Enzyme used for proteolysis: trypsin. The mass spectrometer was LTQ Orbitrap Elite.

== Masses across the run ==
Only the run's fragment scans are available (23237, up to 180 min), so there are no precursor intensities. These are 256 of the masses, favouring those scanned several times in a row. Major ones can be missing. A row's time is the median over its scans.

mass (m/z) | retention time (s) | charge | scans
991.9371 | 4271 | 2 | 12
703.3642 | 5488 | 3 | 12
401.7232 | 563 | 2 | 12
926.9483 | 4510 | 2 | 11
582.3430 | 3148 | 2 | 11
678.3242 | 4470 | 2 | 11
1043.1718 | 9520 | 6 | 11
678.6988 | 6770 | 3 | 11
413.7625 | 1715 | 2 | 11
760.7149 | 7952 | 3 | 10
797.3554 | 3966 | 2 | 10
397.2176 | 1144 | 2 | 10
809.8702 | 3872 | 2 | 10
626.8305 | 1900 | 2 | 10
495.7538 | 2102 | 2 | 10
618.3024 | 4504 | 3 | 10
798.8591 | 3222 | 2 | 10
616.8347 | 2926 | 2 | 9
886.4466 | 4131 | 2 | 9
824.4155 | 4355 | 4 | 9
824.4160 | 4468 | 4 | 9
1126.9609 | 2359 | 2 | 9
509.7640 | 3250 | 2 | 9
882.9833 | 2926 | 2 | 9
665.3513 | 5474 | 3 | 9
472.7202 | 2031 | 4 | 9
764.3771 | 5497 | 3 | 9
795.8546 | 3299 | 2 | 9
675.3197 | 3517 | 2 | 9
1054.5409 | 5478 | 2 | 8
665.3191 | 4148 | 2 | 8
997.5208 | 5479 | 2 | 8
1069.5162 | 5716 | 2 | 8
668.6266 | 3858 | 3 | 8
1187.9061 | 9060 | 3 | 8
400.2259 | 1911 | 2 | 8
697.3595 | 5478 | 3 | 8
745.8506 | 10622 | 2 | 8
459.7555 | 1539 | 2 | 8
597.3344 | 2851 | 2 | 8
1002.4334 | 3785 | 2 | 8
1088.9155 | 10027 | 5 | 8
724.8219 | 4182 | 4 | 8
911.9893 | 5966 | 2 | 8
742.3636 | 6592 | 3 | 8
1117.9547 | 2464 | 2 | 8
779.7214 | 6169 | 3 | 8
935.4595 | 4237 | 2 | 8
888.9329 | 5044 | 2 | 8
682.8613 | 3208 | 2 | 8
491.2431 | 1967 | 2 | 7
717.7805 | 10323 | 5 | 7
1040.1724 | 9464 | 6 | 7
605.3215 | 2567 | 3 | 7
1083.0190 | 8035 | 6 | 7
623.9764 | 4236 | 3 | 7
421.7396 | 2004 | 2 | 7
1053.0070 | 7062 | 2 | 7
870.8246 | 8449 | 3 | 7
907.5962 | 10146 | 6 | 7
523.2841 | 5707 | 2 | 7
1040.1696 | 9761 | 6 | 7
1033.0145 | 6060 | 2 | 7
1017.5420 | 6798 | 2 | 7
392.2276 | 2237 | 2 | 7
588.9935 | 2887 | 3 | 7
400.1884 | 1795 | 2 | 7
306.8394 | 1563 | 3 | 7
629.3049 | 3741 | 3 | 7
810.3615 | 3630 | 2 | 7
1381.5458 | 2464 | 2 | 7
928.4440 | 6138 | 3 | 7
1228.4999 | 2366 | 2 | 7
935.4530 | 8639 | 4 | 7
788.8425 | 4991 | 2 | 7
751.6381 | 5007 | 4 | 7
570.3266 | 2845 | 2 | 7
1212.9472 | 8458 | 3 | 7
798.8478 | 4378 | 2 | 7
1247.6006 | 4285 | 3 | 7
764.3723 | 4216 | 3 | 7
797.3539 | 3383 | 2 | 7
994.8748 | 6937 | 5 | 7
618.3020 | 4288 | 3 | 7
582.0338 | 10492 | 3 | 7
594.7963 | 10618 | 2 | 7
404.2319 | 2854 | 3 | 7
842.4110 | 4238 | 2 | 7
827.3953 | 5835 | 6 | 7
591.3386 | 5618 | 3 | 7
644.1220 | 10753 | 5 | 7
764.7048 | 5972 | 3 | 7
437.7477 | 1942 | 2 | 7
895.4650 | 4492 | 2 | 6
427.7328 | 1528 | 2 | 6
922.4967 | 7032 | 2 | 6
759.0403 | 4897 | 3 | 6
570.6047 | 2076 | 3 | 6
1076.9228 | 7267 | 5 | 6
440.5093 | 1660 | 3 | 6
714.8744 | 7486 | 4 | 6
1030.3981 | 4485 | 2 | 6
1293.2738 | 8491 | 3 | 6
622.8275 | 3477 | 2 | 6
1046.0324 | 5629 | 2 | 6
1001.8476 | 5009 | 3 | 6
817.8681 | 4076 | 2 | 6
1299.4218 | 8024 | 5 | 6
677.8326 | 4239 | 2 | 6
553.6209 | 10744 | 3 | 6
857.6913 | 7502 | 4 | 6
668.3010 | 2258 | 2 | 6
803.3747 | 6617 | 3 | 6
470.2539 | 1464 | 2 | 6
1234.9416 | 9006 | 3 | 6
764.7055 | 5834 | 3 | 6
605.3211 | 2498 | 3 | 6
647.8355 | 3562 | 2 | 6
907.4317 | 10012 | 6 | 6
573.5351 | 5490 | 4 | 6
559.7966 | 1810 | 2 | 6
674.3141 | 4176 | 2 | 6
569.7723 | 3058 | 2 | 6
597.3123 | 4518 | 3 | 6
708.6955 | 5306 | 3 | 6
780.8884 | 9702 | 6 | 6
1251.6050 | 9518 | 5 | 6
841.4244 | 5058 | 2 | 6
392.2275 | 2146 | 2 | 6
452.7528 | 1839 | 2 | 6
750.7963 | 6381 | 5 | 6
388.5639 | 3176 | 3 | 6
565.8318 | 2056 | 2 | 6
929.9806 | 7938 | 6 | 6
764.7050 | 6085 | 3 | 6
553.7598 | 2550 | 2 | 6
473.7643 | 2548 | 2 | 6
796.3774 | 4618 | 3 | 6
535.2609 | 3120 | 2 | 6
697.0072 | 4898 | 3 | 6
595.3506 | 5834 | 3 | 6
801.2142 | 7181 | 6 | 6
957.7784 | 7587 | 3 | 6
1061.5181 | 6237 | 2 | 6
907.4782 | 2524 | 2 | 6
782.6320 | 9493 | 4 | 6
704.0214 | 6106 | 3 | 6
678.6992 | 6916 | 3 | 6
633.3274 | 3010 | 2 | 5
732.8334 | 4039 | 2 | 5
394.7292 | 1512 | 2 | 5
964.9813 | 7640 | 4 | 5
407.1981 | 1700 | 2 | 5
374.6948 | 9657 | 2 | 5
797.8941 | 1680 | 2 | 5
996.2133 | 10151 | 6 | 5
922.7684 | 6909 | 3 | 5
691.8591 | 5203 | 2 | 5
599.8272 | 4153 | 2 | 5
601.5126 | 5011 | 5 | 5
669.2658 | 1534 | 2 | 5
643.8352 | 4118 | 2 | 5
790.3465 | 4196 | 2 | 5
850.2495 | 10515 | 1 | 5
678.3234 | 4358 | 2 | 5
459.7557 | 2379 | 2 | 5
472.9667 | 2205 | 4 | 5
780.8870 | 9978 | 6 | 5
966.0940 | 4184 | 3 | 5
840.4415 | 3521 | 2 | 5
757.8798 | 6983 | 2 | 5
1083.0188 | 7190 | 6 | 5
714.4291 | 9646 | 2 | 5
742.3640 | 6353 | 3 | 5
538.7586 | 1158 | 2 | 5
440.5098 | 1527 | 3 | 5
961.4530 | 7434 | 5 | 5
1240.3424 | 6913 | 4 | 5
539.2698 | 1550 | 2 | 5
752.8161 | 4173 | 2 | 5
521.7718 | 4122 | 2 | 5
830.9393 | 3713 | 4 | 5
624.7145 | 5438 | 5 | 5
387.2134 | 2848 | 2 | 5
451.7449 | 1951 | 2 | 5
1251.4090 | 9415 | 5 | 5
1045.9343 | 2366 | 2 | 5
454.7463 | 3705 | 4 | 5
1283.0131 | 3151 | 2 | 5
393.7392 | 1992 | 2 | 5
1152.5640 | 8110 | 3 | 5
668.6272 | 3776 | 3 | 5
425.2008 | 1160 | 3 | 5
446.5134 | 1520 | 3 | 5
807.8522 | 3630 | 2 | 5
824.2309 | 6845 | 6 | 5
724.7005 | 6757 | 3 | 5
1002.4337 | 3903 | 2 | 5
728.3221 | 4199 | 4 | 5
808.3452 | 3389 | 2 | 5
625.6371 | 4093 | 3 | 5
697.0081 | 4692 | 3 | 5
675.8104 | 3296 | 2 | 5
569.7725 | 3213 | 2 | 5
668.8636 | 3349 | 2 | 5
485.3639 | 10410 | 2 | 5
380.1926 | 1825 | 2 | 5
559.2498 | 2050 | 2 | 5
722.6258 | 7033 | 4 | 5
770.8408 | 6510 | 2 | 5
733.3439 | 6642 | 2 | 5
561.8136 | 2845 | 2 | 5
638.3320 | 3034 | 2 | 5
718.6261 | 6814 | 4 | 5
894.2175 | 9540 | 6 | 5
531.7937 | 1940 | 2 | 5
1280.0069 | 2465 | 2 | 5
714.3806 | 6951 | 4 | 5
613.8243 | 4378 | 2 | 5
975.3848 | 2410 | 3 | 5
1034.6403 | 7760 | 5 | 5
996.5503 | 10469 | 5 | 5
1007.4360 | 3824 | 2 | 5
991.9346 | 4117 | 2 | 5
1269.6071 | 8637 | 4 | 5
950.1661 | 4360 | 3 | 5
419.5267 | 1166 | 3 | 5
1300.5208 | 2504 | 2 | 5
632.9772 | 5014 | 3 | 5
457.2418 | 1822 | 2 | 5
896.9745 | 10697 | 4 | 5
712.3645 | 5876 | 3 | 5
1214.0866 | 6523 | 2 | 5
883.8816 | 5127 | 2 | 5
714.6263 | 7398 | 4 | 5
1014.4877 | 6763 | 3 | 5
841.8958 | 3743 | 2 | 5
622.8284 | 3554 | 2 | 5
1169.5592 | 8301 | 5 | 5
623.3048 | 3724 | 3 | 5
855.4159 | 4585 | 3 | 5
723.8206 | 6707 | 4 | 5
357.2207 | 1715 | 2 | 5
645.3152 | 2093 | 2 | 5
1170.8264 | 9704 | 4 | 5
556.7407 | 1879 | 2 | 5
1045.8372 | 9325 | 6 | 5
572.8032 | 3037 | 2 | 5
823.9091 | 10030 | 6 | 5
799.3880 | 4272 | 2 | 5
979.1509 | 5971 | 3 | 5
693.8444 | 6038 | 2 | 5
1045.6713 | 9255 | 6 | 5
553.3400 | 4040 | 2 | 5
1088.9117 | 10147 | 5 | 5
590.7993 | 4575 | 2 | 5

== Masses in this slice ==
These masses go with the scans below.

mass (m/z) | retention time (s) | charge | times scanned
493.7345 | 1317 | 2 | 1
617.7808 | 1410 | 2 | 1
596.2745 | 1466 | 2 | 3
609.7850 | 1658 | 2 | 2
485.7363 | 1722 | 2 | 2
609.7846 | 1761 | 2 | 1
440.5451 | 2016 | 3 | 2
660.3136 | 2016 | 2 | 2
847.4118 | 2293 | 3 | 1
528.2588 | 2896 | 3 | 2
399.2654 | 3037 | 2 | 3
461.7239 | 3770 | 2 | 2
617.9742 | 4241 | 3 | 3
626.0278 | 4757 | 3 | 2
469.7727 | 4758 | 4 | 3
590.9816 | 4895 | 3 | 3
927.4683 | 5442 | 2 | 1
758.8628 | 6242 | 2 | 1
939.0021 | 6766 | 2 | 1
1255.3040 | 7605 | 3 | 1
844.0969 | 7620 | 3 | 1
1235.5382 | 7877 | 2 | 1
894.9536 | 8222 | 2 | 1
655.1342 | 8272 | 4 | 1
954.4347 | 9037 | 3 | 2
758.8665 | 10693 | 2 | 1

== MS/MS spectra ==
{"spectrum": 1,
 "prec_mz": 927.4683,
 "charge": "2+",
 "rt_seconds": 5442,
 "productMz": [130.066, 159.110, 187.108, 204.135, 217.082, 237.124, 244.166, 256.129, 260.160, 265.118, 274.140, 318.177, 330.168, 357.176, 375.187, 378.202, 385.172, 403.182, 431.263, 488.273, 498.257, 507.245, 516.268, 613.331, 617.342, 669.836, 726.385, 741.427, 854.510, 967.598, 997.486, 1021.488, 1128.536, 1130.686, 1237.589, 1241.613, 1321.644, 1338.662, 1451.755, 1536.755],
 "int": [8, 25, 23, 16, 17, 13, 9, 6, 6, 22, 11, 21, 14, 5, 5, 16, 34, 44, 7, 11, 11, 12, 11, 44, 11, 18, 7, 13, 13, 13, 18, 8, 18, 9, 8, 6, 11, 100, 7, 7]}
Interpreted peaks: 204.135 -> y2 | 318.177 -> y3 | 431.263 -> y4 | 617.342 -> y5 | 997.486 -> y8 | 1128.536 -> y9 | 1241.613 -> y10 | 1338.662 -> y11 | 669.836 -> y11++ | 1451.755 -> y12 | 726.385 -> y12++ | 187.108 -> b2 | 274.140 -> b3 | 403.182 -> b4 | 516.268 -> b5 | 1237.589 -> b11 | 1536.755 -> b13 | 1321.644 -> y11-NH3 | 256.129 -> b3-H2O | 385.172 -> b4-H2O | 498.257 -> b5-H2O | 375.187 -> a4 | 488.273 -> a5 | 217.082 -> internal SE | 330.168 -> internal SEL
Shortlist:
  SVSELPIMHQDWLNGK, near certain, 99%

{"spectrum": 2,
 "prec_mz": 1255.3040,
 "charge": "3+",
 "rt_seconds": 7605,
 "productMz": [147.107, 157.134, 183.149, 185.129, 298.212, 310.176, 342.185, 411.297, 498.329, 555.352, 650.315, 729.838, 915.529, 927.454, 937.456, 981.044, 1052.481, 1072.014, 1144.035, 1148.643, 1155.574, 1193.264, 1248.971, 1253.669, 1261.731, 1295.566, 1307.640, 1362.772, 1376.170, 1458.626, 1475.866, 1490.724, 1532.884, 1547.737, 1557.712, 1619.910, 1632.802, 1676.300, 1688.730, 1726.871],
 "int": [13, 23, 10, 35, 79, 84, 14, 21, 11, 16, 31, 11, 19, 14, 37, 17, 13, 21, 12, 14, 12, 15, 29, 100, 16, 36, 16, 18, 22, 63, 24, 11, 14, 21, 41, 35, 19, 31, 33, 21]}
Interpreted peaks: 310.176 -> y2 | 650.315 -> y5 | 937.456 -> y7 | 1052.481 -> y8 | 1295.566 -> y10 | 1458.626 -> y11 | 1557.712 -> y12 | 1688.730 -> y13 | 1072.014 -> y17++ | 1144.035 -> y19++ | 1307.640 -> y22++ | 1376.170 -> y23++ | 1490.724 -> y25++ | 1547.737 -> y26++ | 1632.802 -> y28++ | 1676.300 -> y29++ | 1155.574 -> y30+++ | 1193.264 -> y31+++ | 185.129 -> b2 | 298.212 -> b3 | 411.297 -> b4 | 498.329 -> b5 | 555.352 -> b6 | 1148.643 -> b11 | 1261.731 -> b12 | 1362.772 -> b13 | 1475.866 -> b14 | 1532.884 -> b15 | 1619.910 -> b16 | 915.529 -> b18++ | 981.044 -> b19++ | 1726.871 -> b31++ | 157.134 -> a2 | 1248.971 -> parent-NH3+++ | 342.185 -> internal PIM
Shortlist:
  AIIISGLNTQHLTLGSPIMIMVYNEDMRPQDYK as its M+2 isotope, near certain, 99%

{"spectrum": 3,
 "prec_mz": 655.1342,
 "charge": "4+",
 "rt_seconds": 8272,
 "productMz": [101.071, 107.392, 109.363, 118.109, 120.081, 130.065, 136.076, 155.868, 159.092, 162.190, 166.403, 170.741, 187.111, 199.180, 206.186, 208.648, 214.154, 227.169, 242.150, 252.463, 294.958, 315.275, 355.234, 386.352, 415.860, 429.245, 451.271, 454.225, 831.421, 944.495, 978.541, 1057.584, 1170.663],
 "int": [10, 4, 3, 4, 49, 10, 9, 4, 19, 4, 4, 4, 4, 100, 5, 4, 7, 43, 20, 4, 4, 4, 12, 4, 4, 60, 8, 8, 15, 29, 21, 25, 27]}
Interpreted peaks: 451.271 -> y3 | 831.421 -> y6 | 944.495 -> y7 | 1057.584 -> y8 | 1170.663 -> y9 | 978.541 -> b8 | 199.180 -> a2 | 214.154 -> internal IQ-CO | 242.150 -> internal IQ | 355.234 -> internal LIQ | 101.071 -> imm(Q) | 120.081 -> imm(F) | 136.076 -> imm(Y)
Shortlist:
  LIANYKQFLIQLIILNHELYR as its M+2 isotope, very likely, 90%

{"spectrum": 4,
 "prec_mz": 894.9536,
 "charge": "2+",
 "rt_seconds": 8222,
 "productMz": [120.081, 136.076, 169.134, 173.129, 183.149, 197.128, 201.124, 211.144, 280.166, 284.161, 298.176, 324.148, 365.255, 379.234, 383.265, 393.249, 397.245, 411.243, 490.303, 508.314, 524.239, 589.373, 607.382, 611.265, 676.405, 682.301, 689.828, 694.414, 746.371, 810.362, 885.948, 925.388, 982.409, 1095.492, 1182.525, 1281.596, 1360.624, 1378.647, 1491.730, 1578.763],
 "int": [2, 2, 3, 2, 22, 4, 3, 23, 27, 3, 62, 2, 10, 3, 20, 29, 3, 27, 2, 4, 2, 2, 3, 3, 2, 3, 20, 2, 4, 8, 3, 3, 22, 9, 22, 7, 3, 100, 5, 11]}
Interpreted peaks: 611.265 -> y5 | 682.301 -> y6 | 810.362 -> y7 | 925.388 -> y8 | 982.409 -> y9 | 1095.492 -> y10 | 1182.525 -> y11 | 1281.596 -> y12 | 1378.647 -> y13 | 689.828 -> y13++ | 1491.730 -> y14 | 746.371 -> y14++ | 1578.763 -> y15 | 211.144 -> b2 | 298.176 -> b3 | 508.314 -> b5 | 607.382 -> b6 | 694.414 -> b7 | 280.166 -> b3-H2O | 393.249 -> b4-H2O | 490.303 -> b5-H2O | 589.373 -> b6-H2O | 676.405 -> b7-H2O | 183.149 -> a2 | 885.948 -> parent-H2O++ | 169.134 -> internal PV-CO | 173.129 -> internal LS-CO | 197.128 -> internal PV | 201.124 -> internal LS | 284.161 -> internal PVS | 397.245 -> internal SLPV
Shortlist:
  PLSLPVSLGDQASISC[Methylthio]R, near certain, 99%

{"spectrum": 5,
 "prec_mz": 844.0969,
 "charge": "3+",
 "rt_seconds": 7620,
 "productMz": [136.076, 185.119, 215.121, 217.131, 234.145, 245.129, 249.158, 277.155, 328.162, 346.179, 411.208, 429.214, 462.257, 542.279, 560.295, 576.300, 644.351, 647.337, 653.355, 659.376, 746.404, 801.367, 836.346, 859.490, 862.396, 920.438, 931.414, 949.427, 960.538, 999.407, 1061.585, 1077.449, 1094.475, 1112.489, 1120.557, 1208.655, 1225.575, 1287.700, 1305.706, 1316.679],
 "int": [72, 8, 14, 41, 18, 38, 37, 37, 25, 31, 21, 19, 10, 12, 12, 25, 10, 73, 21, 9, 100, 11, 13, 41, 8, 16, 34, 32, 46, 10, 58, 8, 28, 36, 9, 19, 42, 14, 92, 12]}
Interpreted peaks: 234.145 -> y2 | 462.257 -> y4 | 576.300 -> y5 | 647.337 -> y6 | 746.404 -> y7 | 859.490 -> y8 | 960.538 -> y9 | 1061.585 -> y10 | 1208.655 -> y11 | 1305.706 -> y12 | 653.355 -> y12++ | 277.155 -> b2 | 862.396 -> b7 | 949.427 -> b8 | 1112.489 -> b9 | 1225.575 -> b10 | 1287.700 -> y12-H2O | 644.351 -> y12-H2O++ | 931.414 -> b8-H2O | 1094.475 -> b9-H2O | 249.158 -> a2 | 245.129 -> internal PF | 346.179 -> internal PFT | 659.376 -> internal PFTTLV | 136.076 -> imm(Y)
Shortlist:
  IYIDNDQSYLPFTTLVANDLSK, near certain, 99%

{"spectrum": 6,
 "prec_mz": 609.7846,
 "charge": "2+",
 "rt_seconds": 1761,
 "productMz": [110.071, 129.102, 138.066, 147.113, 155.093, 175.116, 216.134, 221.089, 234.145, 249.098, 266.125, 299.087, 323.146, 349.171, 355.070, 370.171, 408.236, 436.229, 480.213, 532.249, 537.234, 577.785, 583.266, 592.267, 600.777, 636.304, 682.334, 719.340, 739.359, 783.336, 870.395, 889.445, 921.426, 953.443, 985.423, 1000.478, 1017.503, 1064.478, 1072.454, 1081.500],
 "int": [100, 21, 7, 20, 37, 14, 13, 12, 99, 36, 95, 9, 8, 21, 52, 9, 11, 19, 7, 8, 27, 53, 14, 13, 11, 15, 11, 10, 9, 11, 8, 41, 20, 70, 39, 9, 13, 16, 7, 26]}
Interpreted peaks: 147.113 -> y1 | 234.145 -> y2 | 349.171 -> y3 | 480.213 -> y4 | 537.234 -> y5 | 636.304 -> y6 | 783.336 -> y7 | 953.443 -> y9 | 1081.500 -> y10 | 266.125 -> b2 | 323.146 -> b3 | 436.229 -> b4 | 583.266 -> b5 | 682.334 -> b6 | 739.359 -> b7 | 870.395 -> b8 | 985.423 -> b9 | 1072.454 -> b10 | 129.102 -> y1-H2O | 216.134 -> y2-H2O | 719.340 -> y7-CH4SO | 889.445 -> y9-CH4SO | 1017.503 -> y10-CH4SO | 1064.478 -> y10-NH3 | 532.249 -> y10-H2O++ | 249.098 -> b2-NH3 | 921.426 -> b9-CH4SO | 408.236 -> a4 | 577.785 -> parent-CH4SO++ | 600.777 -> parent-H2O++ | 110.071 -> imm(H)
Shortlist:
  HQGIM[Oxidation]VGMDSK, near certain, 99%

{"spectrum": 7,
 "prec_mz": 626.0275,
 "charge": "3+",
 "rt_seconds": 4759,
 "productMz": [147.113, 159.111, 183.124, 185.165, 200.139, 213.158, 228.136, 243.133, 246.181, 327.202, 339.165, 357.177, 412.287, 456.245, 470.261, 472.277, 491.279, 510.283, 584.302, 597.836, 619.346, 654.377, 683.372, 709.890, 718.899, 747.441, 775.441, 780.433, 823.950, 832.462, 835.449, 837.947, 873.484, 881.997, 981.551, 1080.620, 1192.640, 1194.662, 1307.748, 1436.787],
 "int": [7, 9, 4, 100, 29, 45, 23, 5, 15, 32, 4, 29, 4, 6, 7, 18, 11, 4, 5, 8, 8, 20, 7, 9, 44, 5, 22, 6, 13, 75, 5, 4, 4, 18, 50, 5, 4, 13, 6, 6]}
Interpreted peaks: 147.113 -> y1 | 246.181 -> y2 | 472.277 -> y4 | 619.346 -> y5 | 747.441 -> y6 | 981.551 -> y8 | 491.279 -> y8++ | 1080.620 -> y9 | 1194.662 -> y10 | 597.836 -> y10++ | 1307.748 -> y11 | 654.377 -> y11++ | 1436.787 -> y12 | 718.899 -> y12++ | 775.441 -> y13++ | 832.462 -> y14++ | 881.997 -> y15++ | 213.158 -> b2 | 327.202 -> b3 | 709.890 -> y12-H2O++ | 823.950 -> y14-NH3++ | 873.484 -> y15-NH3++ | 185.165 -> a2 | 200.139 -> internal NI-CO | 228.136 -> internal NI | 243.133 -> internal IE | 339.165 -> internal NIE-H2O | 357.177 -> internal NIE | 456.245 -> internal VNIE | 470.261 -> internal NIEI | 510.283 -> internal PHKF
Shortlist:
  IVNIEINVPHKFPEVK, near certain, 99%

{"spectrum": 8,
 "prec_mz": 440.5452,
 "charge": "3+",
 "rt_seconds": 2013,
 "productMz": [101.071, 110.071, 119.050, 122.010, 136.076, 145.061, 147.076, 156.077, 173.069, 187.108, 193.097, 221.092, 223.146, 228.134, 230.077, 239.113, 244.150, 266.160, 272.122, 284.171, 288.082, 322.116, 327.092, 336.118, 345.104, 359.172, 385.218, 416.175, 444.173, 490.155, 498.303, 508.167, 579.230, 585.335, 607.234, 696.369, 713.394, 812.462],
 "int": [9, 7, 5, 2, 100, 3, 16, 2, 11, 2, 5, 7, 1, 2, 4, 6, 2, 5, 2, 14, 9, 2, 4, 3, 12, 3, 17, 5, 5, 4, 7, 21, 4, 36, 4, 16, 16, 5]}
Interpreted peaks: 284.171 -> y2 | 385.218 -> y3 | 498.303 -> y4 | 585.335 -> y5 | 713.394 -> y6 | 812.462 -> y7 | 221.092 -> b2 | 336.118 -> b3 | 508.167 -> b5 | 607.234 -> b6 | 266.160 -> y2-H2O | 696.369 -> y6-NH3 | 490.155 -> b5-H2O | 193.097 -> a2 | 228.134 -> internal VQ | 230.077 -> internal GDG | 239.113 -> internal TH | 272.122 -> internal GDV | 288.082 -> internal DGD | 345.104 -> internal GDGD | 101.071 -> imm(Q) | 110.071 -> imm(H) | 136.076 -> imm(Y)
Shortlist:
  YGDGDVQSITHK, near certain, 99%

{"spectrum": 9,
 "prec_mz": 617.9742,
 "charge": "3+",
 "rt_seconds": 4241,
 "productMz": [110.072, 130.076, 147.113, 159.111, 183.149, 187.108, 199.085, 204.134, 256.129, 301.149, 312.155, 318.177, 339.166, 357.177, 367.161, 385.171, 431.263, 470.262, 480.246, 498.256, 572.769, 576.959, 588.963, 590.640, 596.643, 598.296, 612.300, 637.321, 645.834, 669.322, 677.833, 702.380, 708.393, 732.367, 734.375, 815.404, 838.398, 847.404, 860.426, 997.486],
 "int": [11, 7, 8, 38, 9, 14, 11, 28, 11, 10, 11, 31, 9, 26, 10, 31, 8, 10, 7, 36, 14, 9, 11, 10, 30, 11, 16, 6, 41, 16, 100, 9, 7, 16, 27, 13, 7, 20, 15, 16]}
Relative to scan 1, the neutral mass is about 2.02 Da lighter. Shared peaks include scan 1's b2, y2, y3, y4 and y8.
Interpreted peaks: 147.113 -> y1 | 204.134 -> y2 | 318.177 -> y3 | 431.263 -> y4 | 732.367 -> y6 | 860.426 -> y7 | 997.486 -> y8 | 572.769 -> y9++ | 677.833 -> y11++ | 734.375 -> y12++ | 588.963 -> y15+++ | 187.108 -> b2 | 385.171 -> b4 | 498.256 -> b5 | 708.393 -> b7 | 301.149 -> y3-NH3 | 645.834 -> y11-CH4SO++ | 669.322 -> y11-NH3++ | 702.380 -> y12-CH4SO++ | 256.129 -> b3-H2O | 367.161 -> b4-H2O | 480.246 -> b5-H2O | 159.111 -> a2 | 357.177 -> a4 | 470.262 -> a5 | 596.643 -> parent-CH4SO+++ | 612.300 -> parent-NH3+++ | 312.155 -> internal SE[Dehydrated]L | 110.072 -> imm(H)
Shortlist:
  SVSE[Dehydrated]LPIM[Oxidation]HQDWLNGK, toss-up, 55%
  SVS[Dehydrated]ELPIM[Oxidation]HQDWLNGK, long shot, 35%
Positional isomers that this scan does not fully resolve.

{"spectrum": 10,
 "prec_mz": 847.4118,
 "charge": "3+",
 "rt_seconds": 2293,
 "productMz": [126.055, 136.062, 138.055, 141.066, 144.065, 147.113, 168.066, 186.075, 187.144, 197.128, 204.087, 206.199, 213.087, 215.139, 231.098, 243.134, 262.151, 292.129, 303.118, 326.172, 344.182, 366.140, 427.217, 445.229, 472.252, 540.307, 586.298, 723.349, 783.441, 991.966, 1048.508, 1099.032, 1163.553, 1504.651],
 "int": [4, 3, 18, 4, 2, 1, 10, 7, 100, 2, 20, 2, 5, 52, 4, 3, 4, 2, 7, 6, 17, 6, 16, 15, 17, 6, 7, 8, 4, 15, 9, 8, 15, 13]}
Interpreted peaks: 147.113 -> y1 | 472.252 -> y4 | 586.298 -> y5 | 723.349 -> y6 | 991.966 -> y17++ | 1048.508 -> y18++ | 1099.032 -> y19++ | 1163.553 -> y20++ | 215.139 -> b2 | 344.182 -> b3 | 445.229 -> b4 | 197.128 -> b2-H2O | 326.172 -> b3-H2O | 427.217 -> b4-H2O | 540.307 -> b5-H2O | 187.144 -> a2 | 213.087 -> internal ET-H2O | 231.098 -> internal ET | 243.134 -> internal LE
Shortlist:
  TLETISTNVQNHNDLHHNPNNK, very likely, 90%

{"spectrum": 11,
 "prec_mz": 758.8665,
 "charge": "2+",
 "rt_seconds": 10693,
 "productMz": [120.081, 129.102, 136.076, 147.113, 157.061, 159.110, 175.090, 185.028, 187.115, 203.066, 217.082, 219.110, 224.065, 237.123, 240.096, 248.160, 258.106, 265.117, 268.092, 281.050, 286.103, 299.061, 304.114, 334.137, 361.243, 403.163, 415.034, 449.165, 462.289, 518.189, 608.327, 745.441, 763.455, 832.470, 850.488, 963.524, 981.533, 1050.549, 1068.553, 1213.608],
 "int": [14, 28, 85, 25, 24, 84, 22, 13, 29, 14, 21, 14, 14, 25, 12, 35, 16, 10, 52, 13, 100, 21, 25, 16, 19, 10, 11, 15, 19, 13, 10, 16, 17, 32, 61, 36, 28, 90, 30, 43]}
Interpreted peaks: 147.113 -> y1 | 248.160 -> y2 | 361.243 -> y3 | 462.289 -> y4 | 763.455 -> y7 | 850.488 -> y8 | 981.533 -> y9 | 1050.549 -> y10 | 1213.608 -> y11 | 203.066 -> b2 | 304.114 -> b3 | 129.102 -> y1-H2O | 745.441 -> y7-H2O | 832.470 -> y8-H2O | 963.524 -> y9-H2O | 286.103 -> b3-H2O | 449.165 -> b4-H2O | 518.189 -> b5-H2O | 237.123 -> internal TY-CO | 265.117 -> internal TY | 334.137 -> internal TYS[Dehydrated] | 136.076 -> imm(Y)
Shortlist:
  DSTYS[Dehydrated]MSSTLTLTK, very likely, 90%

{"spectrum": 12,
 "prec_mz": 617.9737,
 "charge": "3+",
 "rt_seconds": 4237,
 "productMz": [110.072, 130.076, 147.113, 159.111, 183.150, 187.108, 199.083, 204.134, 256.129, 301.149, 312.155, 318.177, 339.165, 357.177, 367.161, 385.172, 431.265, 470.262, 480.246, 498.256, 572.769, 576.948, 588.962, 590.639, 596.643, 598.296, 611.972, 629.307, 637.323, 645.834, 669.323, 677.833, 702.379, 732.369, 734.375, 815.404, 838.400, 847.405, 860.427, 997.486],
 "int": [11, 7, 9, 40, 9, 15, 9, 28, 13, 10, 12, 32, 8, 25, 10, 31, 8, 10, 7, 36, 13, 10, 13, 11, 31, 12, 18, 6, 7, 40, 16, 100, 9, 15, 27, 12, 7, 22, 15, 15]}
Against scan 1, the neutral mass is about 2.02 Da lighter. The peaks in common include scan 1's b2, y2, y3, y4 and y8.
Interpreted peaks: 147.113 -> y1 | 204.134 -> y2 | 318.177 -> y3 | 431.265 -> y4 | 732.369 -> y6 | 860.427 -> y7 | 997.486 -> y8 | 572.769 -> y9++ | 629.307 -> y10++ | 677.833 -> y11++ | 734.375 -> y12++ | 588.962 -> y15+++ | 187.108 -> b2 | 385.172 -> b4 | 498.256 -> b5 | 301.149 -> y3-NH3 | 645.834 -> y11-CH4SO++ | 669.323 -> y11-NH3++ | 702.379 -> y12-CH4SO++ | 256.129 -> b3-H2O | 367.161 -> b4-H2O | 480.246 -> b5-H2O | 159.111 -> a2 | 357.177 -> a4 | 470.262 -> a5 | 596.643 -> parent-CH4SO+++ | 611.972 -> parent-H2O+++ | 312.155 -> internal SE[Dehydrated]L | 110.072 -> imm(H)
Shortlist:
  SVSE[Dehydrated]LPIM[Oxidation]HQDWLNGK, toss-up, 60%
  SVS[Dehydrated]ELPIM[Oxidation]HQDWLNGK, long shot, 25%
Positional isomers that this scan does not fully resolve.

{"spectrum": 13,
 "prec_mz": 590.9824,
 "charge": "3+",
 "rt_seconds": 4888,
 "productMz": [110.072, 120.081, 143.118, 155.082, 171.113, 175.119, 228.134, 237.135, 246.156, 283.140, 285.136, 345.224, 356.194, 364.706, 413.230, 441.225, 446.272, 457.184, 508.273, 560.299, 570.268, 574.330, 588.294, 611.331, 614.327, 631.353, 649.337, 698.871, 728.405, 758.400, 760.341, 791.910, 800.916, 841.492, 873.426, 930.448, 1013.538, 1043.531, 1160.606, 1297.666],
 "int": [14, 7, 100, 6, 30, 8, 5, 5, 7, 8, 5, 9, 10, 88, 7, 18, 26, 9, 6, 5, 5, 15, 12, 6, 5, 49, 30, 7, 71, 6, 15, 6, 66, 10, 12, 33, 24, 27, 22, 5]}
Interpreted peaks: 175.119 -> y1 | 246.156 -> y2 | 345.224 -> y3 | 446.272 -> y4 | 574.330 -> y5 | 631.353 -> y6 | 728.405 -> y7 | 364.706 -> y7++ | 841.492 -> y8 | 1013.538 -> y10 | 1160.606 -> y11 | 1297.666 -> y12 | 649.337 -> y12++ | 698.871 -> y13++ | 800.916 -> y15++ | 171.113 -> b2 | 228.134 -> b3 | 611.331 -> b6 | 758.400 -> b7 | 930.448 -> b9 | 1043.531 -> b10 | 614.327 -> y6-NH3 | 356.194 -> y7-NH3++ | 791.910 -> y15-H2O++ | 143.118 -> a2 | 155.082 -> internal PG | 237.135 -> internal VH | 283.140 -> internal PGQ | 285.136 -> internal HF | 441.225 -> internal GFVH | 457.184 -> internal HFGD | 110.072 -> imm(H) | 120.081 -> imm(F)
Shortlist:
  AVGFVHFGDLPGQTVAR, near certain, 99%

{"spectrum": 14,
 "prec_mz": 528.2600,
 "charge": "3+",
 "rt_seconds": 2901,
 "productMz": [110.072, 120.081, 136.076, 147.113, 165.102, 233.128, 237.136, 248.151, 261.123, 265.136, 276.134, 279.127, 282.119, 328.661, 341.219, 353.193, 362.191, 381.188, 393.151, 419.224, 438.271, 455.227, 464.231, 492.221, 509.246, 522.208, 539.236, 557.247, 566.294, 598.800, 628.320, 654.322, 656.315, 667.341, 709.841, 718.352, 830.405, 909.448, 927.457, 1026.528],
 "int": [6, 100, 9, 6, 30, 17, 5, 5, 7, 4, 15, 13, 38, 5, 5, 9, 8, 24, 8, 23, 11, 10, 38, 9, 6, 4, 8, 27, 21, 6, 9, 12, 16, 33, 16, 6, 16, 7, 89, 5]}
Interpreted peaks: 147.113 -> y1 | 419.224 -> y5 | 566.294 -> y6 | 667.341 -> y7 | 830.405 -> y8 | 927.457 -> y9 | 464.231 -> y9++ | 1026.528 -> y10 | 654.322 -> y13++ | 718.352 -> y14++ | 276.134 -> b2 | 557.247 -> b5 | 279.127 -> b5++ | 656.315 -> b6 | 328.661 -> b6++ | 509.246 -> b9++ | 909.448 -> y9-H2O | 455.227 -> y9-H2O++ | 539.236 -> b5-H2O | 628.320 -> a6 | 233.128 -> internal PY-CO | 237.136 -> internal HV | 261.123 -> internal PY | 282.119 -> internal GSH | 381.188 -> internal GSHV | 110.072 -> imm(H) | 120.081 -> imm(F) | 136.076 -> imm(Y)
Shortlist:
  FQGSHVPYTFGGGTK, near certain, 99%

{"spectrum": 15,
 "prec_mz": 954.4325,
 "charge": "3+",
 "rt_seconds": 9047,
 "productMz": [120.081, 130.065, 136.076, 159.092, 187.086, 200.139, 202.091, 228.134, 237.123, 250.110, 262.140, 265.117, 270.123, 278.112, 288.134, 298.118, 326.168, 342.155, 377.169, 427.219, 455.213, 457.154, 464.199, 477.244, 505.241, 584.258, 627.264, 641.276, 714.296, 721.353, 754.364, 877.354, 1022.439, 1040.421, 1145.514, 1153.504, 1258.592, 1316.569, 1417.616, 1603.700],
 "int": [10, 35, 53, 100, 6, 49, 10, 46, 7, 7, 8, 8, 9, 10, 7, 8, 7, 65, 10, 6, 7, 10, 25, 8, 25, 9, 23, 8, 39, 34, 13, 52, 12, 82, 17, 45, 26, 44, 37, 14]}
Interpreted peaks: 262.140 -> y2 | 377.169 -> y3 | 464.199 -> y4 | 627.264 -> y5 | 714.296 -> y6 | 877.354 -> y7 | 1040.421 -> y8 | 1153.504 -> y9 | 1316.569 -> y10 | 1417.616 -> y11 | 1603.700 -> y12 | 228.134 -> b2 | 505.241 -> b4 | 1145.514 -> b10 | 1258.592 -> b11 | 200.139 -> a2 | 477.244 -> a4 | 237.123 -> internal TY-CO | 265.117 -> internal TY | 270.123 -> internal WT-H2O | 278.112 -> internal NY | 288.134 -> internal WT | 455.213 -> internal PEDI | 584.258 -> internal PEDIE | 641.276 -> internal PEDIEG | 136.076 -> imm(Y) | 159.092 -> imm(W)
Shortlist:
  NINYPEDIEGLWTYLYYSYSDDK, near certain, 99%

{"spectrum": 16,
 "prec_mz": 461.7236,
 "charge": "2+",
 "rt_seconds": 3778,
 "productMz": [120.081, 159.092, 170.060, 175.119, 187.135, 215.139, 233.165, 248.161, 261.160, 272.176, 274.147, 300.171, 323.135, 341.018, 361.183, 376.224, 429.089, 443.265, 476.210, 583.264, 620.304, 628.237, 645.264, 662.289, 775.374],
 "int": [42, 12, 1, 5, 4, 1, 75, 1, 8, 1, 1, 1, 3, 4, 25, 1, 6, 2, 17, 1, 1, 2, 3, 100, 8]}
Interpreted peaks: 175.119 -> y1 | 361.183 -> y3 | 476.210 -> y4 | 662.289 -> y5 | 775.374 -> y6 | 261.160 -> b2 | 645.264 -> y5-NH3 | 323.135 -> y5-NH3++ | 233.165 -> a2 | 272.176 -> internal IW-CO | 300.171 -> internal IW | 120.081 -> imm(F) | 159.092 -> imm(W)
Shortlist:
  FIWN[Deamidated]GER, near certain, 99%

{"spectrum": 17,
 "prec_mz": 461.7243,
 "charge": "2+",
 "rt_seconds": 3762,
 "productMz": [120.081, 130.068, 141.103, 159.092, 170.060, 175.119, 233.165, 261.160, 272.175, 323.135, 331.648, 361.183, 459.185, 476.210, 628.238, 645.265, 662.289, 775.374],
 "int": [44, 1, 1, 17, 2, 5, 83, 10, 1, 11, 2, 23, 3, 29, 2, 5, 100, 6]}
The same precursor as scan 16 and at about the same time. Shared peaks include scan 16's b2, y1, y3, y4, y5 and y6.
Interpreted peaks: 175.119 -> y1 | 361.183 -> y3 | 476.210 -> y4 | 662.289 -> y5 | 331.648 -> y5++ | 775.374 -> y6 | 261.160 -> b2 | 459.185 -> y4-NH3 | 645.265 -> y5-NH3 | 323.135 -> y5-NH3++ | 233.165 -> a2 | 120.081 -> imm(F) | 159.092 -> imm(W)
Shortlist:
  FIWN[Deamidated]GER, near certain, 99%

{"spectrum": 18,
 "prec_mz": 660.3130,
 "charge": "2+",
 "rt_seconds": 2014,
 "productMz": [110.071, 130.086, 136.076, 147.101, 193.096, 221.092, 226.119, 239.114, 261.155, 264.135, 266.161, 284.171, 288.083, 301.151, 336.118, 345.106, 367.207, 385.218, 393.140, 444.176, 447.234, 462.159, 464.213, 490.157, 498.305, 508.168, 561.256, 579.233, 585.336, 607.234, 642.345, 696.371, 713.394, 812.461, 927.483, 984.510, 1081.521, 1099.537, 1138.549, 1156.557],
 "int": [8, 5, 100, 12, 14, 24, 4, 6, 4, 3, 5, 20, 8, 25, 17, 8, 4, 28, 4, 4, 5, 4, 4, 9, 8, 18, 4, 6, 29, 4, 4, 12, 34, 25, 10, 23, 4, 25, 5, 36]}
Same neutral mass as scan 8, at another charge and at about the same time. Shared peaks include that scan's b5, b6, y2, y3, y4, y5, y6 and y7.
Interpreted peaks: 284.171 -> y2 | 385.218 -> y3 | 498.305 -> y4 | 585.336 -> y5 | 713.394 -> y6 | 812.461 -> y7 | 927.483 -> y8 | 984.510 -> y9 | 1099.537 -> y10 | 1156.557 -> y11 | 221.092 -> b2 | 336.118 -> b3 | 393.140 -> b4 | 508.168 -> b5 | 607.234 -> b6 | 130.086 -> y1-NH3 | 266.161 -> y2-H2O | 367.207 -> y3-H2O | 696.371 -> y6-NH3 | 1081.521 -> y10-H2O | 1138.549 -> y11-H2O | 490.157 -> b5-H2O | 193.096 -> a2 | 239.114 -> internal TH | 288.083 -> internal DGD | 345.106 -> internal GDGD | 110.071 -> imm(H) | 136.076 -> imm(Y)
Shortlist:
  YGDGDVQSITHK, near certain, 99%

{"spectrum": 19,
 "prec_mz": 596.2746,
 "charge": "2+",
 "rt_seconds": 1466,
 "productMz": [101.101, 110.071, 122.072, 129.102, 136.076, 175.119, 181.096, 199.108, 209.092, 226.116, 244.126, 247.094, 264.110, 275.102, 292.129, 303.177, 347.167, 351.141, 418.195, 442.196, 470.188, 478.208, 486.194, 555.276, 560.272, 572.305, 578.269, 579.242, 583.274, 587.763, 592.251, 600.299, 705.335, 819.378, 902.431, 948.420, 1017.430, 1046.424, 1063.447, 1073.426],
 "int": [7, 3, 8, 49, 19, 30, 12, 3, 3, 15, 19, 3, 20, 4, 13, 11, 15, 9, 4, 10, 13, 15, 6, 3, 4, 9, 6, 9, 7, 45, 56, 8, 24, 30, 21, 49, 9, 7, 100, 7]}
Interpreted peaks: 175.119 -> y1 | 347.167 -> y3 | 478.208 -> y4 | 592.251 -> y5 | 705.335 -> y6 | 819.378 -> y7 | 948.420 -> y8 | 1063.447 -> y9 | 244.126 -> b2 | 600.299 -> b5 | 1017.430 -> b9 | 1046.424 -> y9-NH3 | 226.116 -> b2-H2O | 470.188 -> b4-NH3 | 583.274 -> b5-NH3 | 572.305 -> a5 | 587.763 -> parent-NH3++
Shortlist:
  KDENINMGDR, near certain, 99%

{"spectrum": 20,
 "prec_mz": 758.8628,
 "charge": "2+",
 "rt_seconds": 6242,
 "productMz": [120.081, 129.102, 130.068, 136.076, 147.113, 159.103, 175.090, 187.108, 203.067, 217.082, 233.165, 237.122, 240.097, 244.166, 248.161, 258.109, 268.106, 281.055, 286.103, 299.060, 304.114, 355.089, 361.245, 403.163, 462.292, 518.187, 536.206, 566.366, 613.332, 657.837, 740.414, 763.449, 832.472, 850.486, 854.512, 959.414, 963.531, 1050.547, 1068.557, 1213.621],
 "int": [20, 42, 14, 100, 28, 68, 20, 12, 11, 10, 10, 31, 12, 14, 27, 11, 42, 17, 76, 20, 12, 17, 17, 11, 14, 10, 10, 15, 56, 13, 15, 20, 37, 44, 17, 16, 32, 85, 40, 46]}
Interpreted peaks: none made
Shortlist: unidentified

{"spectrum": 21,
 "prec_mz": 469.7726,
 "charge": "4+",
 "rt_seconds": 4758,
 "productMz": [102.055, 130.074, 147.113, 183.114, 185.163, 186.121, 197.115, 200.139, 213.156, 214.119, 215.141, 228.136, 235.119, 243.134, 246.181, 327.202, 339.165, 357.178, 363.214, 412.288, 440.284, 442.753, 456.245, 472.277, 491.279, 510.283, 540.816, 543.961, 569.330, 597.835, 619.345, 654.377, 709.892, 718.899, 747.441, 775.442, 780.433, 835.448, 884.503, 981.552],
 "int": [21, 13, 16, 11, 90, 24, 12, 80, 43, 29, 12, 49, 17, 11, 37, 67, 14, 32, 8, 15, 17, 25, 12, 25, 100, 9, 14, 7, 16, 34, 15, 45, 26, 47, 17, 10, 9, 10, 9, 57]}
Same neutral mass as scan 7, at another charge and at about the same time. The peaks in common include that scan's y5, y6, y8, y8++, y10++, y11++, y12++ and y13++.
Interpreted peaks: 147.113 -> y1 | 246.181 -> y2 | 472.277 -> y4 | 619.345 -> y5 | 747.441 -> y6 | 884.503 -> y7 | 442.753 -> y7++ | 981.552 -> y8 | 491.279 -> y8++ | 540.816 -> y9++ | 597.835 -> y10++ | 654.377 -> y11++ | 718.899 -> y12++ | 775.442 -> y13++ | 327.202 -> b3 | 440.284 -> b4 | 569.330 -> b5 | 709.892 -> y12-H2O++ | 185.163 -> a2 | 200.139 -> internal NI-CO | 214.119 -> internal VN | 215.141 -> internal IE-CO | 228.136 -> internal NI | 235.119 -> internal PH | 243.134 -> internal IE | 339.165 -> internal NIE-H2O | 357.178 -> internal NIE | 363.214 -> internal PHK | 456.245 -> internal VNIE | 510.283 -> internal PHKF | 102.055 -> imm(E)
Shortlist:
  IVNIEINVPHKFPEVK, near certain, 99%

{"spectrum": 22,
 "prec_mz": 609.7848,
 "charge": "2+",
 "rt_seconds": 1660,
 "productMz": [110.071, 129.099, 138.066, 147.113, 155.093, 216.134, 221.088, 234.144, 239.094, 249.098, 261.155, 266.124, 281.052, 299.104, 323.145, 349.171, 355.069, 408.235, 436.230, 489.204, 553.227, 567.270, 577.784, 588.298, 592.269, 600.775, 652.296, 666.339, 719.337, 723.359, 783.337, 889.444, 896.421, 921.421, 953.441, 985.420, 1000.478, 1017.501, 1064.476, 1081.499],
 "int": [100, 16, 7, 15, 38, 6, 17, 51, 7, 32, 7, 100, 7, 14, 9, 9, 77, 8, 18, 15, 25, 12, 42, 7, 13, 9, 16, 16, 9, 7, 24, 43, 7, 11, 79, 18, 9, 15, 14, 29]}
The same precursor as scan 6, but 2 min earlier. A modification may sit on another residue here, which would move the fragments between the two sites. Recurring here: scan 6's b4, b9, y1, y2, y3, y7, y9 and y10.
Interpreted peaks: 147.113 -> y1 | 234.144 -> y2 | 349.171 -> y3 | 553.227 -> y5 | 652.296 -> y6 | 783.337 -> y7 | 896.421 -> y8 | 953.441 -> y9 | 1081.499 -> y10 | 266.124 -> b2 | 323.145 -> b3 | 436.230 -> b4 | 567.270 -> b5 | 666.339 -> b6 | 723.359 -> b7 | 985.420 -> b9 | 216.134 -> y2-H2O | 588.298 -> y6-CH4SO | 719.337 -> y7-CH4SO | 889.444 -> y9-CH4SO | 1017.501 -> y10-CH4SO | 1064.476 -> y10-NH3 | 249.098 -> b2-NH3 | 921.421 -> b9-CH4SO | 408.235 -> a4 | 577.784 -> parent-CH4SO++ | 600.775 -> parent-H2O++ | 110.071 -> imm(H)
Shortlist:
  HQGIMVGM[Oxidation]DSK, near certain, 99%

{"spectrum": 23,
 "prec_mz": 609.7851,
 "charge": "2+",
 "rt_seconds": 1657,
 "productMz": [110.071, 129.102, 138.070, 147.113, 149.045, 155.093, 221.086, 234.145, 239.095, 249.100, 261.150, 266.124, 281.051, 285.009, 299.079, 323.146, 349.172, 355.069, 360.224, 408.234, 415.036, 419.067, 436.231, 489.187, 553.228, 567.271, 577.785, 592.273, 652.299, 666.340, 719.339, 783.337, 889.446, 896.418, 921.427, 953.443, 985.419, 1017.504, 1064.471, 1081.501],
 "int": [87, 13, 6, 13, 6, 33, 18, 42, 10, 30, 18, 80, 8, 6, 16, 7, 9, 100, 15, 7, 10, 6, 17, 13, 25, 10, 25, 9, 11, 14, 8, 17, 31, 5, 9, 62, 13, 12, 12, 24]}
Same precursor as scan 22 and at about the same time. Shared peaks include scan 22's y2, y3, y5, y6, y7, y8, y9 and y10.
Interpreted peaks: 147.113 -> y1 | 234.145 -> y2 | 349.172 -> y3 | 553.228 -> y5 | 652.299 -> y6 | 783.337 -> y7 | 896.418 -> y8 | 953.443 -> y9 | 1081.501 -> y10 | 266.124 -> b2 | 323.146 -> b3 | 436.231 -> b4 | 567.271 -> b5 | 666.340 -> b6 | 985.419 -> b9 | 129.102 -> y1-H2O | 719.339 -> y7-CH4SO | 889.446 -> y9-CH4SO | 1017.504 -> y10-CH4SO | 1064.471 -> y10-NH3 | 249.100 -> b2-NH3 | 921.427 -> b9-CH4SO | 408.234 -> a4 | 577.785 -> parent-CH4SO++ | 110.071 -> imm(H)
Shortlist:
  HQGIMVGM[Oxidation]DSK, near certain, 99%

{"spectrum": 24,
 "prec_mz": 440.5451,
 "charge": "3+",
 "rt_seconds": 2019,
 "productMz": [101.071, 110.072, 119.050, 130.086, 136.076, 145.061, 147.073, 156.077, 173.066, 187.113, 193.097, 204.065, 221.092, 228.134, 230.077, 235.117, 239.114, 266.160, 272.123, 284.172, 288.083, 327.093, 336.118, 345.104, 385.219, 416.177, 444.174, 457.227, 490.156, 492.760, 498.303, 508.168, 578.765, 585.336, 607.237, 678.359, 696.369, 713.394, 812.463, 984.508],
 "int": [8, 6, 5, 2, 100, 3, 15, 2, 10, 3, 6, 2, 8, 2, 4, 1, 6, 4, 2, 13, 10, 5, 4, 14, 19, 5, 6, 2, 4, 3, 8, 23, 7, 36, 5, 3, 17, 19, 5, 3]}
Same precursor as scan 8 and at about the same time. Shared peaks include scan 8's b5, b6, y2, y3, y4, y5, y6 and y7.
Interpreted peaks: 284.172 -> y2 | 385.219 -> y3 | 498.303 -> y4 | 585.336 -> y5 | 713.394 -> y6 | 812.463 -> y7 | 984.508 -> y9 | 492.760 -> y9++ | 221.092 -> b2 | 336.118 -> b3 | 508.168 -> b5 | 607.237 -> b6 | 130.086 -> y1-NH3 | 266.160 -> y2-H2O | 696.369 -> y6-NH3 | 490.156 -> b5-H2O | 193.097 -> a2 | 228.134 -> internal VQ | 230.077 -> internal GDG | 239.114 -> internal TH | 272.123 -> internal GDV | 288.083 -> internal DGD | 345.104 -> internal GDGD | 101.071 -> imm(Q) | 110.072 -> imm(H) | 136.076 -> imm(Y)
Shortlist:
  YGDGDVQSITHK, near certain, 99%

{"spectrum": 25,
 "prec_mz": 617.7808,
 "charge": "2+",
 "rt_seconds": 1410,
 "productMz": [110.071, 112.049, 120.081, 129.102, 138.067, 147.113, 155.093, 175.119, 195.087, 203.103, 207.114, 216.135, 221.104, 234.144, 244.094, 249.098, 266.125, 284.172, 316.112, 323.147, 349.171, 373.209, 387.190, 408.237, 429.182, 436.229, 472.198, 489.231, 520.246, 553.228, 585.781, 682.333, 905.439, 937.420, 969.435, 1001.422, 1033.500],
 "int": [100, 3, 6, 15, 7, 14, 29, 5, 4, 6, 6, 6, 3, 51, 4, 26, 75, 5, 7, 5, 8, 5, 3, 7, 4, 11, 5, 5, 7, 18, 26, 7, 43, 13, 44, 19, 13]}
Relative to scan 23, this peptide measures about 15.99 Da heavier. Shared peaks include scan 23's b2, b3, b4, y1, y2, y3 and y5. Shifted by that mass: scan 23's b6 to 682.333, b9 to 1001.422, y9 to 969.435.
Interpreted peaks: 147.113 -> y1 | 234.144 -> y2 | 349.171 -> y3 | 553.228 -> y5 | 969.435 -> y9 | 266.125 -> b2 | 323.147 -> b3 | 436.229 -> b4 | 682.333 -> b6 | 1001.422 -> b9 | 129.102 -> y1-H2O | 216.135 -> y2-H2O | 489.231 -> y5-CH4SO | 905.439 -> y9-CH4SO | 1033.500 -> y10-CH4SO | 249.098 -> b2-NH3 | 937.420 -> b9-CH4SO | 408.237 -> a4 | 585.781 -> parent-CH4SO++ | 110.071 -> imm(H)
Shortlist:
  HQGIM[Oxidation]VGM[Oxidation]DSK, near certain, 99%

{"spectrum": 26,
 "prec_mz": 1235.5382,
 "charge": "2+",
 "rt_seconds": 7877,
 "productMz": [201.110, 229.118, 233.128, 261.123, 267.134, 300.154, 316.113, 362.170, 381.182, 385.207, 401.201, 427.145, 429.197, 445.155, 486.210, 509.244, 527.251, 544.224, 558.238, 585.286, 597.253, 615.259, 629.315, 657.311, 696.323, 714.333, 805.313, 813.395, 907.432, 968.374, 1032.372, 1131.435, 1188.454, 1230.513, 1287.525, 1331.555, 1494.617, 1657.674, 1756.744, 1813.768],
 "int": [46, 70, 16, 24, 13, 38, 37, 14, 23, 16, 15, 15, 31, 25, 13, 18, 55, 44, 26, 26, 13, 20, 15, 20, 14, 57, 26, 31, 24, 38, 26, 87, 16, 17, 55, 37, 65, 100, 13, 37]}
Interpreted peaks: 267.134 -> y2 | 527.251 -> y4 | 907.432 -> y8 | 1331.555 -> y11 | 1494.617 -> y12 | 1657.674 -> y13 | 1756.744 -> y14 | 1813.768 -> y15 | 229.118 -> b2 | 300.154 -> b3 | 429.197 -> b4 | 544.224 -> b5 | 657.311 -> b6 | 714.333 -> b7 | 813.395 -> b8 | 509.244 -> y4-H2O | 696.323 -> b7-H2O | 401.201 -> a4 | 629.315 -> a6 | 233.128 -> internal PY-CO | 261.123 -> internal PY | 316.113 -> internal AED | 362.170 -> internal PYT | 385.207 -> internal DLGV | 445.155 -> internal EAED
Shortlist:
  VEAEDLGVYYC[Methylthio]FQGSHVPYTF, near certain, 99%

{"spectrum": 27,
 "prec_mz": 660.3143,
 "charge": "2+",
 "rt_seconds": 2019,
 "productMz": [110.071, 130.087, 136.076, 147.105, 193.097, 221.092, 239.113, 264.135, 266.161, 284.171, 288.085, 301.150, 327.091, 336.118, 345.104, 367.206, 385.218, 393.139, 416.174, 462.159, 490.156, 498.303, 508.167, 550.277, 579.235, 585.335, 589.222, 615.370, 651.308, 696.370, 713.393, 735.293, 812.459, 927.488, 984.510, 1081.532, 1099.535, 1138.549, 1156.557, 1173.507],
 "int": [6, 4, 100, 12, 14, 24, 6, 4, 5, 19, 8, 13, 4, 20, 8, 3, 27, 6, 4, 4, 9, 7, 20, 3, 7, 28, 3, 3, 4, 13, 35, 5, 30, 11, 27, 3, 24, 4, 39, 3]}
The same neutral mass as scan 8, at another charge and at about the same time. Shared peaks include that scan's b3, b5, y2, y3, y4, y5, y6 and y7.
Interpreted peaks: 284.171 -> y2 | 385.218 -> y3 | 498.303 -> y4 | 585.335 -> y5 | 713.393 -> y6 | 812.459 -> y7 | 927.488 -> y8 | 984.510 -> y9 | 1099.535 -> y10 | 550.277 -> y10++ | 1156.557 -> y11 | 221.092 -> b2 | 336.118 -> b3 | 393.139 -> b4 | 508.167 -> b5 | 735.293 -> b7 | 1173.507 -> b11 | 130.087 -> y1-NH3 | 266.161 -> y2-H2O | 367.206 -> y3-H2O | 696.370 -> y6-NH3 | 1081.532 -> y10-H2O | 1138.549 -> y11-H2O | 490.156 -> b5-H2O | 589.222 -> b6-H2O | 193.097 -> a2 | 651.308 -> parent-H2O++ | 239.113 -> internal TH | 345.104 -> internal GDGD | 110.071 -> imm(H) | 136.076 -> imm(Y)
Shortlist:
  YGDGDVQSITHK, near certain, 99%

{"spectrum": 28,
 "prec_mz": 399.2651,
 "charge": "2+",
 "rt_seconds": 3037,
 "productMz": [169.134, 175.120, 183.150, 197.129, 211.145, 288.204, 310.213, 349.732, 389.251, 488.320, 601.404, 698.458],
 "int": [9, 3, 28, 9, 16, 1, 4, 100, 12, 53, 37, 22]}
Interpreted peaks: 175.120 -> y1 | 288.204 -> y2 | 389.251 -> y3 | 488.320 -> y4 | 601.404 -> y5 | 698.458 -> y6 | 349.732 -> y6++ | 197.129 -> b2 | 310.213 -> b3 | 169.134 -> a2 | 183.150 -> internal PI-CO | 211.145 -> internal PI
Shortlist:
  VPIVTLR, near certain, 99%

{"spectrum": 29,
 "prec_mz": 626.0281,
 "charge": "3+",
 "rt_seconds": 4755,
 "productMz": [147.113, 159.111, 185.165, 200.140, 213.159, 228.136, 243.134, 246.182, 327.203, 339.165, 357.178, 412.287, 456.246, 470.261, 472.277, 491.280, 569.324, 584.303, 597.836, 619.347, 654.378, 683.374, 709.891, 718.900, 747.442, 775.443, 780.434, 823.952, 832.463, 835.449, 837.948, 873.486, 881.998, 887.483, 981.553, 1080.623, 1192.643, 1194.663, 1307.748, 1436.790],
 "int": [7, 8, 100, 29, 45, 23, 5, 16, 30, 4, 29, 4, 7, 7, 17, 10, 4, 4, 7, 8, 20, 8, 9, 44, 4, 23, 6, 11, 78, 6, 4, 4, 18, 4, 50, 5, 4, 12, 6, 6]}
The same neutral mass as scan 21, in a different charge state and at about the same time. The peaks in common include scan 21's y5, y6, y8, y8++, y10++, y11++, y12++ and y13++.
Interpreted peaks: 147.113 -> y1 | 246.182 -> y2 | 472.277 -> y4 | 619.347 -> y5 | 747.442 -> y6 | 981.553 -> y8 | 491.280 -> y8++ | 1080.623 -> y9 | 1194.663 -> y10 | 597.836 -> y10++ | 1307.748 -> y11 | 654.378 -> y11++ | 1436.790 -> y12 | 718.900 -> y12++ | 775.443 -> y13++ | 832.463 -> y14++ | 881.998 -> y15++ | 213.159 -> b2 | 327.203 -> b3 | 569.324 -> b5 | 709.891 -> y12-H2O++ | 823.952 -> y14-NH3++ | 873.486 -> y15-NH3++ | 185.165 -> a2 | 200.140 -> internal NI-CO | 228.136 -> internal NI | 243.134 -> internal IE | 339.165 -> internal NIE-H2O | 357.178 -> internal NIE | 456.246 -> internal VNIE | 470.261 -> internal NIEI
Shortlist:
  IVNIEINVPHKFPEVK, near certain, 99%

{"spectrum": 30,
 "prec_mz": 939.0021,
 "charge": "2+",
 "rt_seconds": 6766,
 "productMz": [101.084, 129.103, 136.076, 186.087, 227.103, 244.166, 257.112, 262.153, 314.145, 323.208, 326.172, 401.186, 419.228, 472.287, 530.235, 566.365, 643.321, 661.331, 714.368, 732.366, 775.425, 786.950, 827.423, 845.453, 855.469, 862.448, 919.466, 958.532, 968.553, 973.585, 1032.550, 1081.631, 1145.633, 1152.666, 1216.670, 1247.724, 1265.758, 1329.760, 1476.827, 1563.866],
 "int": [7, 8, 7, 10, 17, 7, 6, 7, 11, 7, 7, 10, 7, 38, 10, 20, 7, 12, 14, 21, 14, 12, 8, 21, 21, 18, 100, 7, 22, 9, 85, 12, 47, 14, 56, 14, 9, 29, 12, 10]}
Interpreted peaks: 262.153 -> y2 | 472.287 -> y4 | 862.448 -> y8 | 919.466 -> y9 | 1032.550 -> y10 | 1145.633 -> y11 | 1216.670 -> y12 | 1329.760 -> y13 | 1476.827 -> y14 | 1563.866 -> y15 | 186.087 -> b2 | 314.145 -> b3 | 661.331 -> b6 | 732.366 -> b7 | 845.453 -> b8 | 958.532 -> b9 | 855.469 -> y9-CH4SO | 968.553 -> y10-CH4SO | 1081.631 -> y11-CH4SO | 1152.666 -> y12-CH4SO | 1265.758 -> y13-CH4SO | 530.235 -> b5-H2O | 643.321 -> b6-H2O | 401.186 -> internal GM[Oxidation]VP | 419.228 -> internal SFLA
Shortlist:
  GQQSFLAILGSGM[Oxidation]VPLSR, near certain, 99%

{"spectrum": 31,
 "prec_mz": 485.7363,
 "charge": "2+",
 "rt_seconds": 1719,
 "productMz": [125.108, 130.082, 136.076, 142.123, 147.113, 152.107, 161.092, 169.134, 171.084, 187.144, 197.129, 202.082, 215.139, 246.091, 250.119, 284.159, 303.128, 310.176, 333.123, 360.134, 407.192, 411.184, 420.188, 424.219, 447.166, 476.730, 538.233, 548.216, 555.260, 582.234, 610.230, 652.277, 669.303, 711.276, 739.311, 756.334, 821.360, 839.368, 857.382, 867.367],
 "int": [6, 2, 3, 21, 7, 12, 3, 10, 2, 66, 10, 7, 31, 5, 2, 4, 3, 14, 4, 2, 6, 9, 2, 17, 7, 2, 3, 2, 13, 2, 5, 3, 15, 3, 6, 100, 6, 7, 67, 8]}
Interpreted peaks: 147.113 -> y1 | 310.176 -> y2 | 424.219 -> y3 | 555.260 -> y4 | 669.303 -> y5 | 756.334 -> y6 | 857.382 -> y7 | 215.139 -> b2 | 407.192 -> y3-NH3 | 538.233 -> y4-NH3 | 652.277 -> y5-NH3 | 739.311 -> y6-NH3 | 839.368 -> y7-H2O | 420.188 -> y7-H2O++ | 197.129 -> b2-H2O | 284.159 -> b3-H2O | 187.144 -> a2 | 476.730 -> parent-H2O++ | 202.082 -> internal SN | 246.091 -> internal NM | 303.128 -> internal TSN | 333.123 -> internal SNM | 360.134 -> internal NMN | 447.166 -> internal SNMN | 136.076 -> imm(Y)
Shortlist:
  LTSNMNYK, near certain, 99%

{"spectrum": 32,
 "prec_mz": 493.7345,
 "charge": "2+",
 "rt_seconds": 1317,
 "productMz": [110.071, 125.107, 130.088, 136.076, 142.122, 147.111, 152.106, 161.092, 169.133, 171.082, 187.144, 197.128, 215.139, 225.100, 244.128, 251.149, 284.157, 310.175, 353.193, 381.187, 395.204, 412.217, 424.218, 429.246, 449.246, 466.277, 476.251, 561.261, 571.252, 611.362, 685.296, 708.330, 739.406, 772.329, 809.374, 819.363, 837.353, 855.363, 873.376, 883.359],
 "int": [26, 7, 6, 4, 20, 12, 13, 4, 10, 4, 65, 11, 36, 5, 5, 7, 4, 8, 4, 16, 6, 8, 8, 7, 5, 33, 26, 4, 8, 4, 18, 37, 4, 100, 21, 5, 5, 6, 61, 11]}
Compared with scan 31, this peptide measures about 16.00 Da heavier. Recurring here: scan 31's b2, y1, y2 and y3. Shifted by that mass: that scan's y4 to 571.252, y5 to 685.296, y6 to 772.329, y7 to 873.376.
Interpreted peaks: 147.111 -> y1 | 310.175 -> y2 | 424.218 -> y3 | 571.252 -> y4 | 685.296 -> y5 | 772.329 -> y6 | 873.376 -> y7 | 215.139 -> b2 | 130.088 -> y1-NH3 | 708.330 -> y6-CH4SO | 809.374 -> y7-CH4SO | 855.363 -> y7-H2O | 197.128 -> b2-H2O | 284.157 -> b3-H2O | 187.144 -> a2 | 136.076 -> imm(Y)
Shortlist:
  LTSNM[Oxidation]NYK, near certain, 99%

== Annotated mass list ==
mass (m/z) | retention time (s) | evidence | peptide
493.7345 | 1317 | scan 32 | LTSNM[Oxidation]NYK
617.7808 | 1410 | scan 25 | HQGIM[Oxidation]VGM[Oxidation]DSK
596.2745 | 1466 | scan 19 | KDENINMGDR
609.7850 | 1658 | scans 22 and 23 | HQGIMVGM[Oxidation]DSK
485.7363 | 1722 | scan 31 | LTSNMNYK
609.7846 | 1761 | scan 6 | HQGIM[Oxidation]VGMDSK
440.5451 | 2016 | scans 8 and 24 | YGDGDVQSITHK
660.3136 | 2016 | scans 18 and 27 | YGDGDVQSITHK
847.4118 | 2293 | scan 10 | TLETISTNVQNHNDLHHNPNNK
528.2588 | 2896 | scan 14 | FQGSHVPYTFGGGTK
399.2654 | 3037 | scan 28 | VPIVTLR
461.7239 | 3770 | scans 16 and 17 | FIWN[Deamidated]GER
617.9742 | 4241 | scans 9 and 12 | SVSE[Dehydrated]LPIM[Oxidation]HQDWLNGK (site uncertain)
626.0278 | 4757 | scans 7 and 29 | IVNIEINVPHKFPEVK
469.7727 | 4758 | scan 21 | IVNIEINVPHKFPEVK
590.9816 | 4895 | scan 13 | AVGFVHFGDLPGQTVAR
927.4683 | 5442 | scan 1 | SVSELPIMHQDWLNGK
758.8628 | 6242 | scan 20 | unknown
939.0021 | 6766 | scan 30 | GQQSFLAILGSGM[Oxidation]VPLSR
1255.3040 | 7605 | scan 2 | AIIISGLNTQHLTLGSPIMIMVYNEDMRPQDYK as its M+2 isotope
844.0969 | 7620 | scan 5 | IYIDNDQSYLPFTTLVANDLSK
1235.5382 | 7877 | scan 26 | VEAEDLGVYYC[Methylthio]FQGSHVPYTF
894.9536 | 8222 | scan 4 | PLSLPVSLGDQASISC[Methylthio]R
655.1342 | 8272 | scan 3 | LIANYKQFLIQLIILNHELYR as its M+2 isotope
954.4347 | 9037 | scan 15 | NINYPEDIEGLWTYLYYSYSDDK
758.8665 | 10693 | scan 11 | DSTYS[Dehydrated]MSSTLTLTK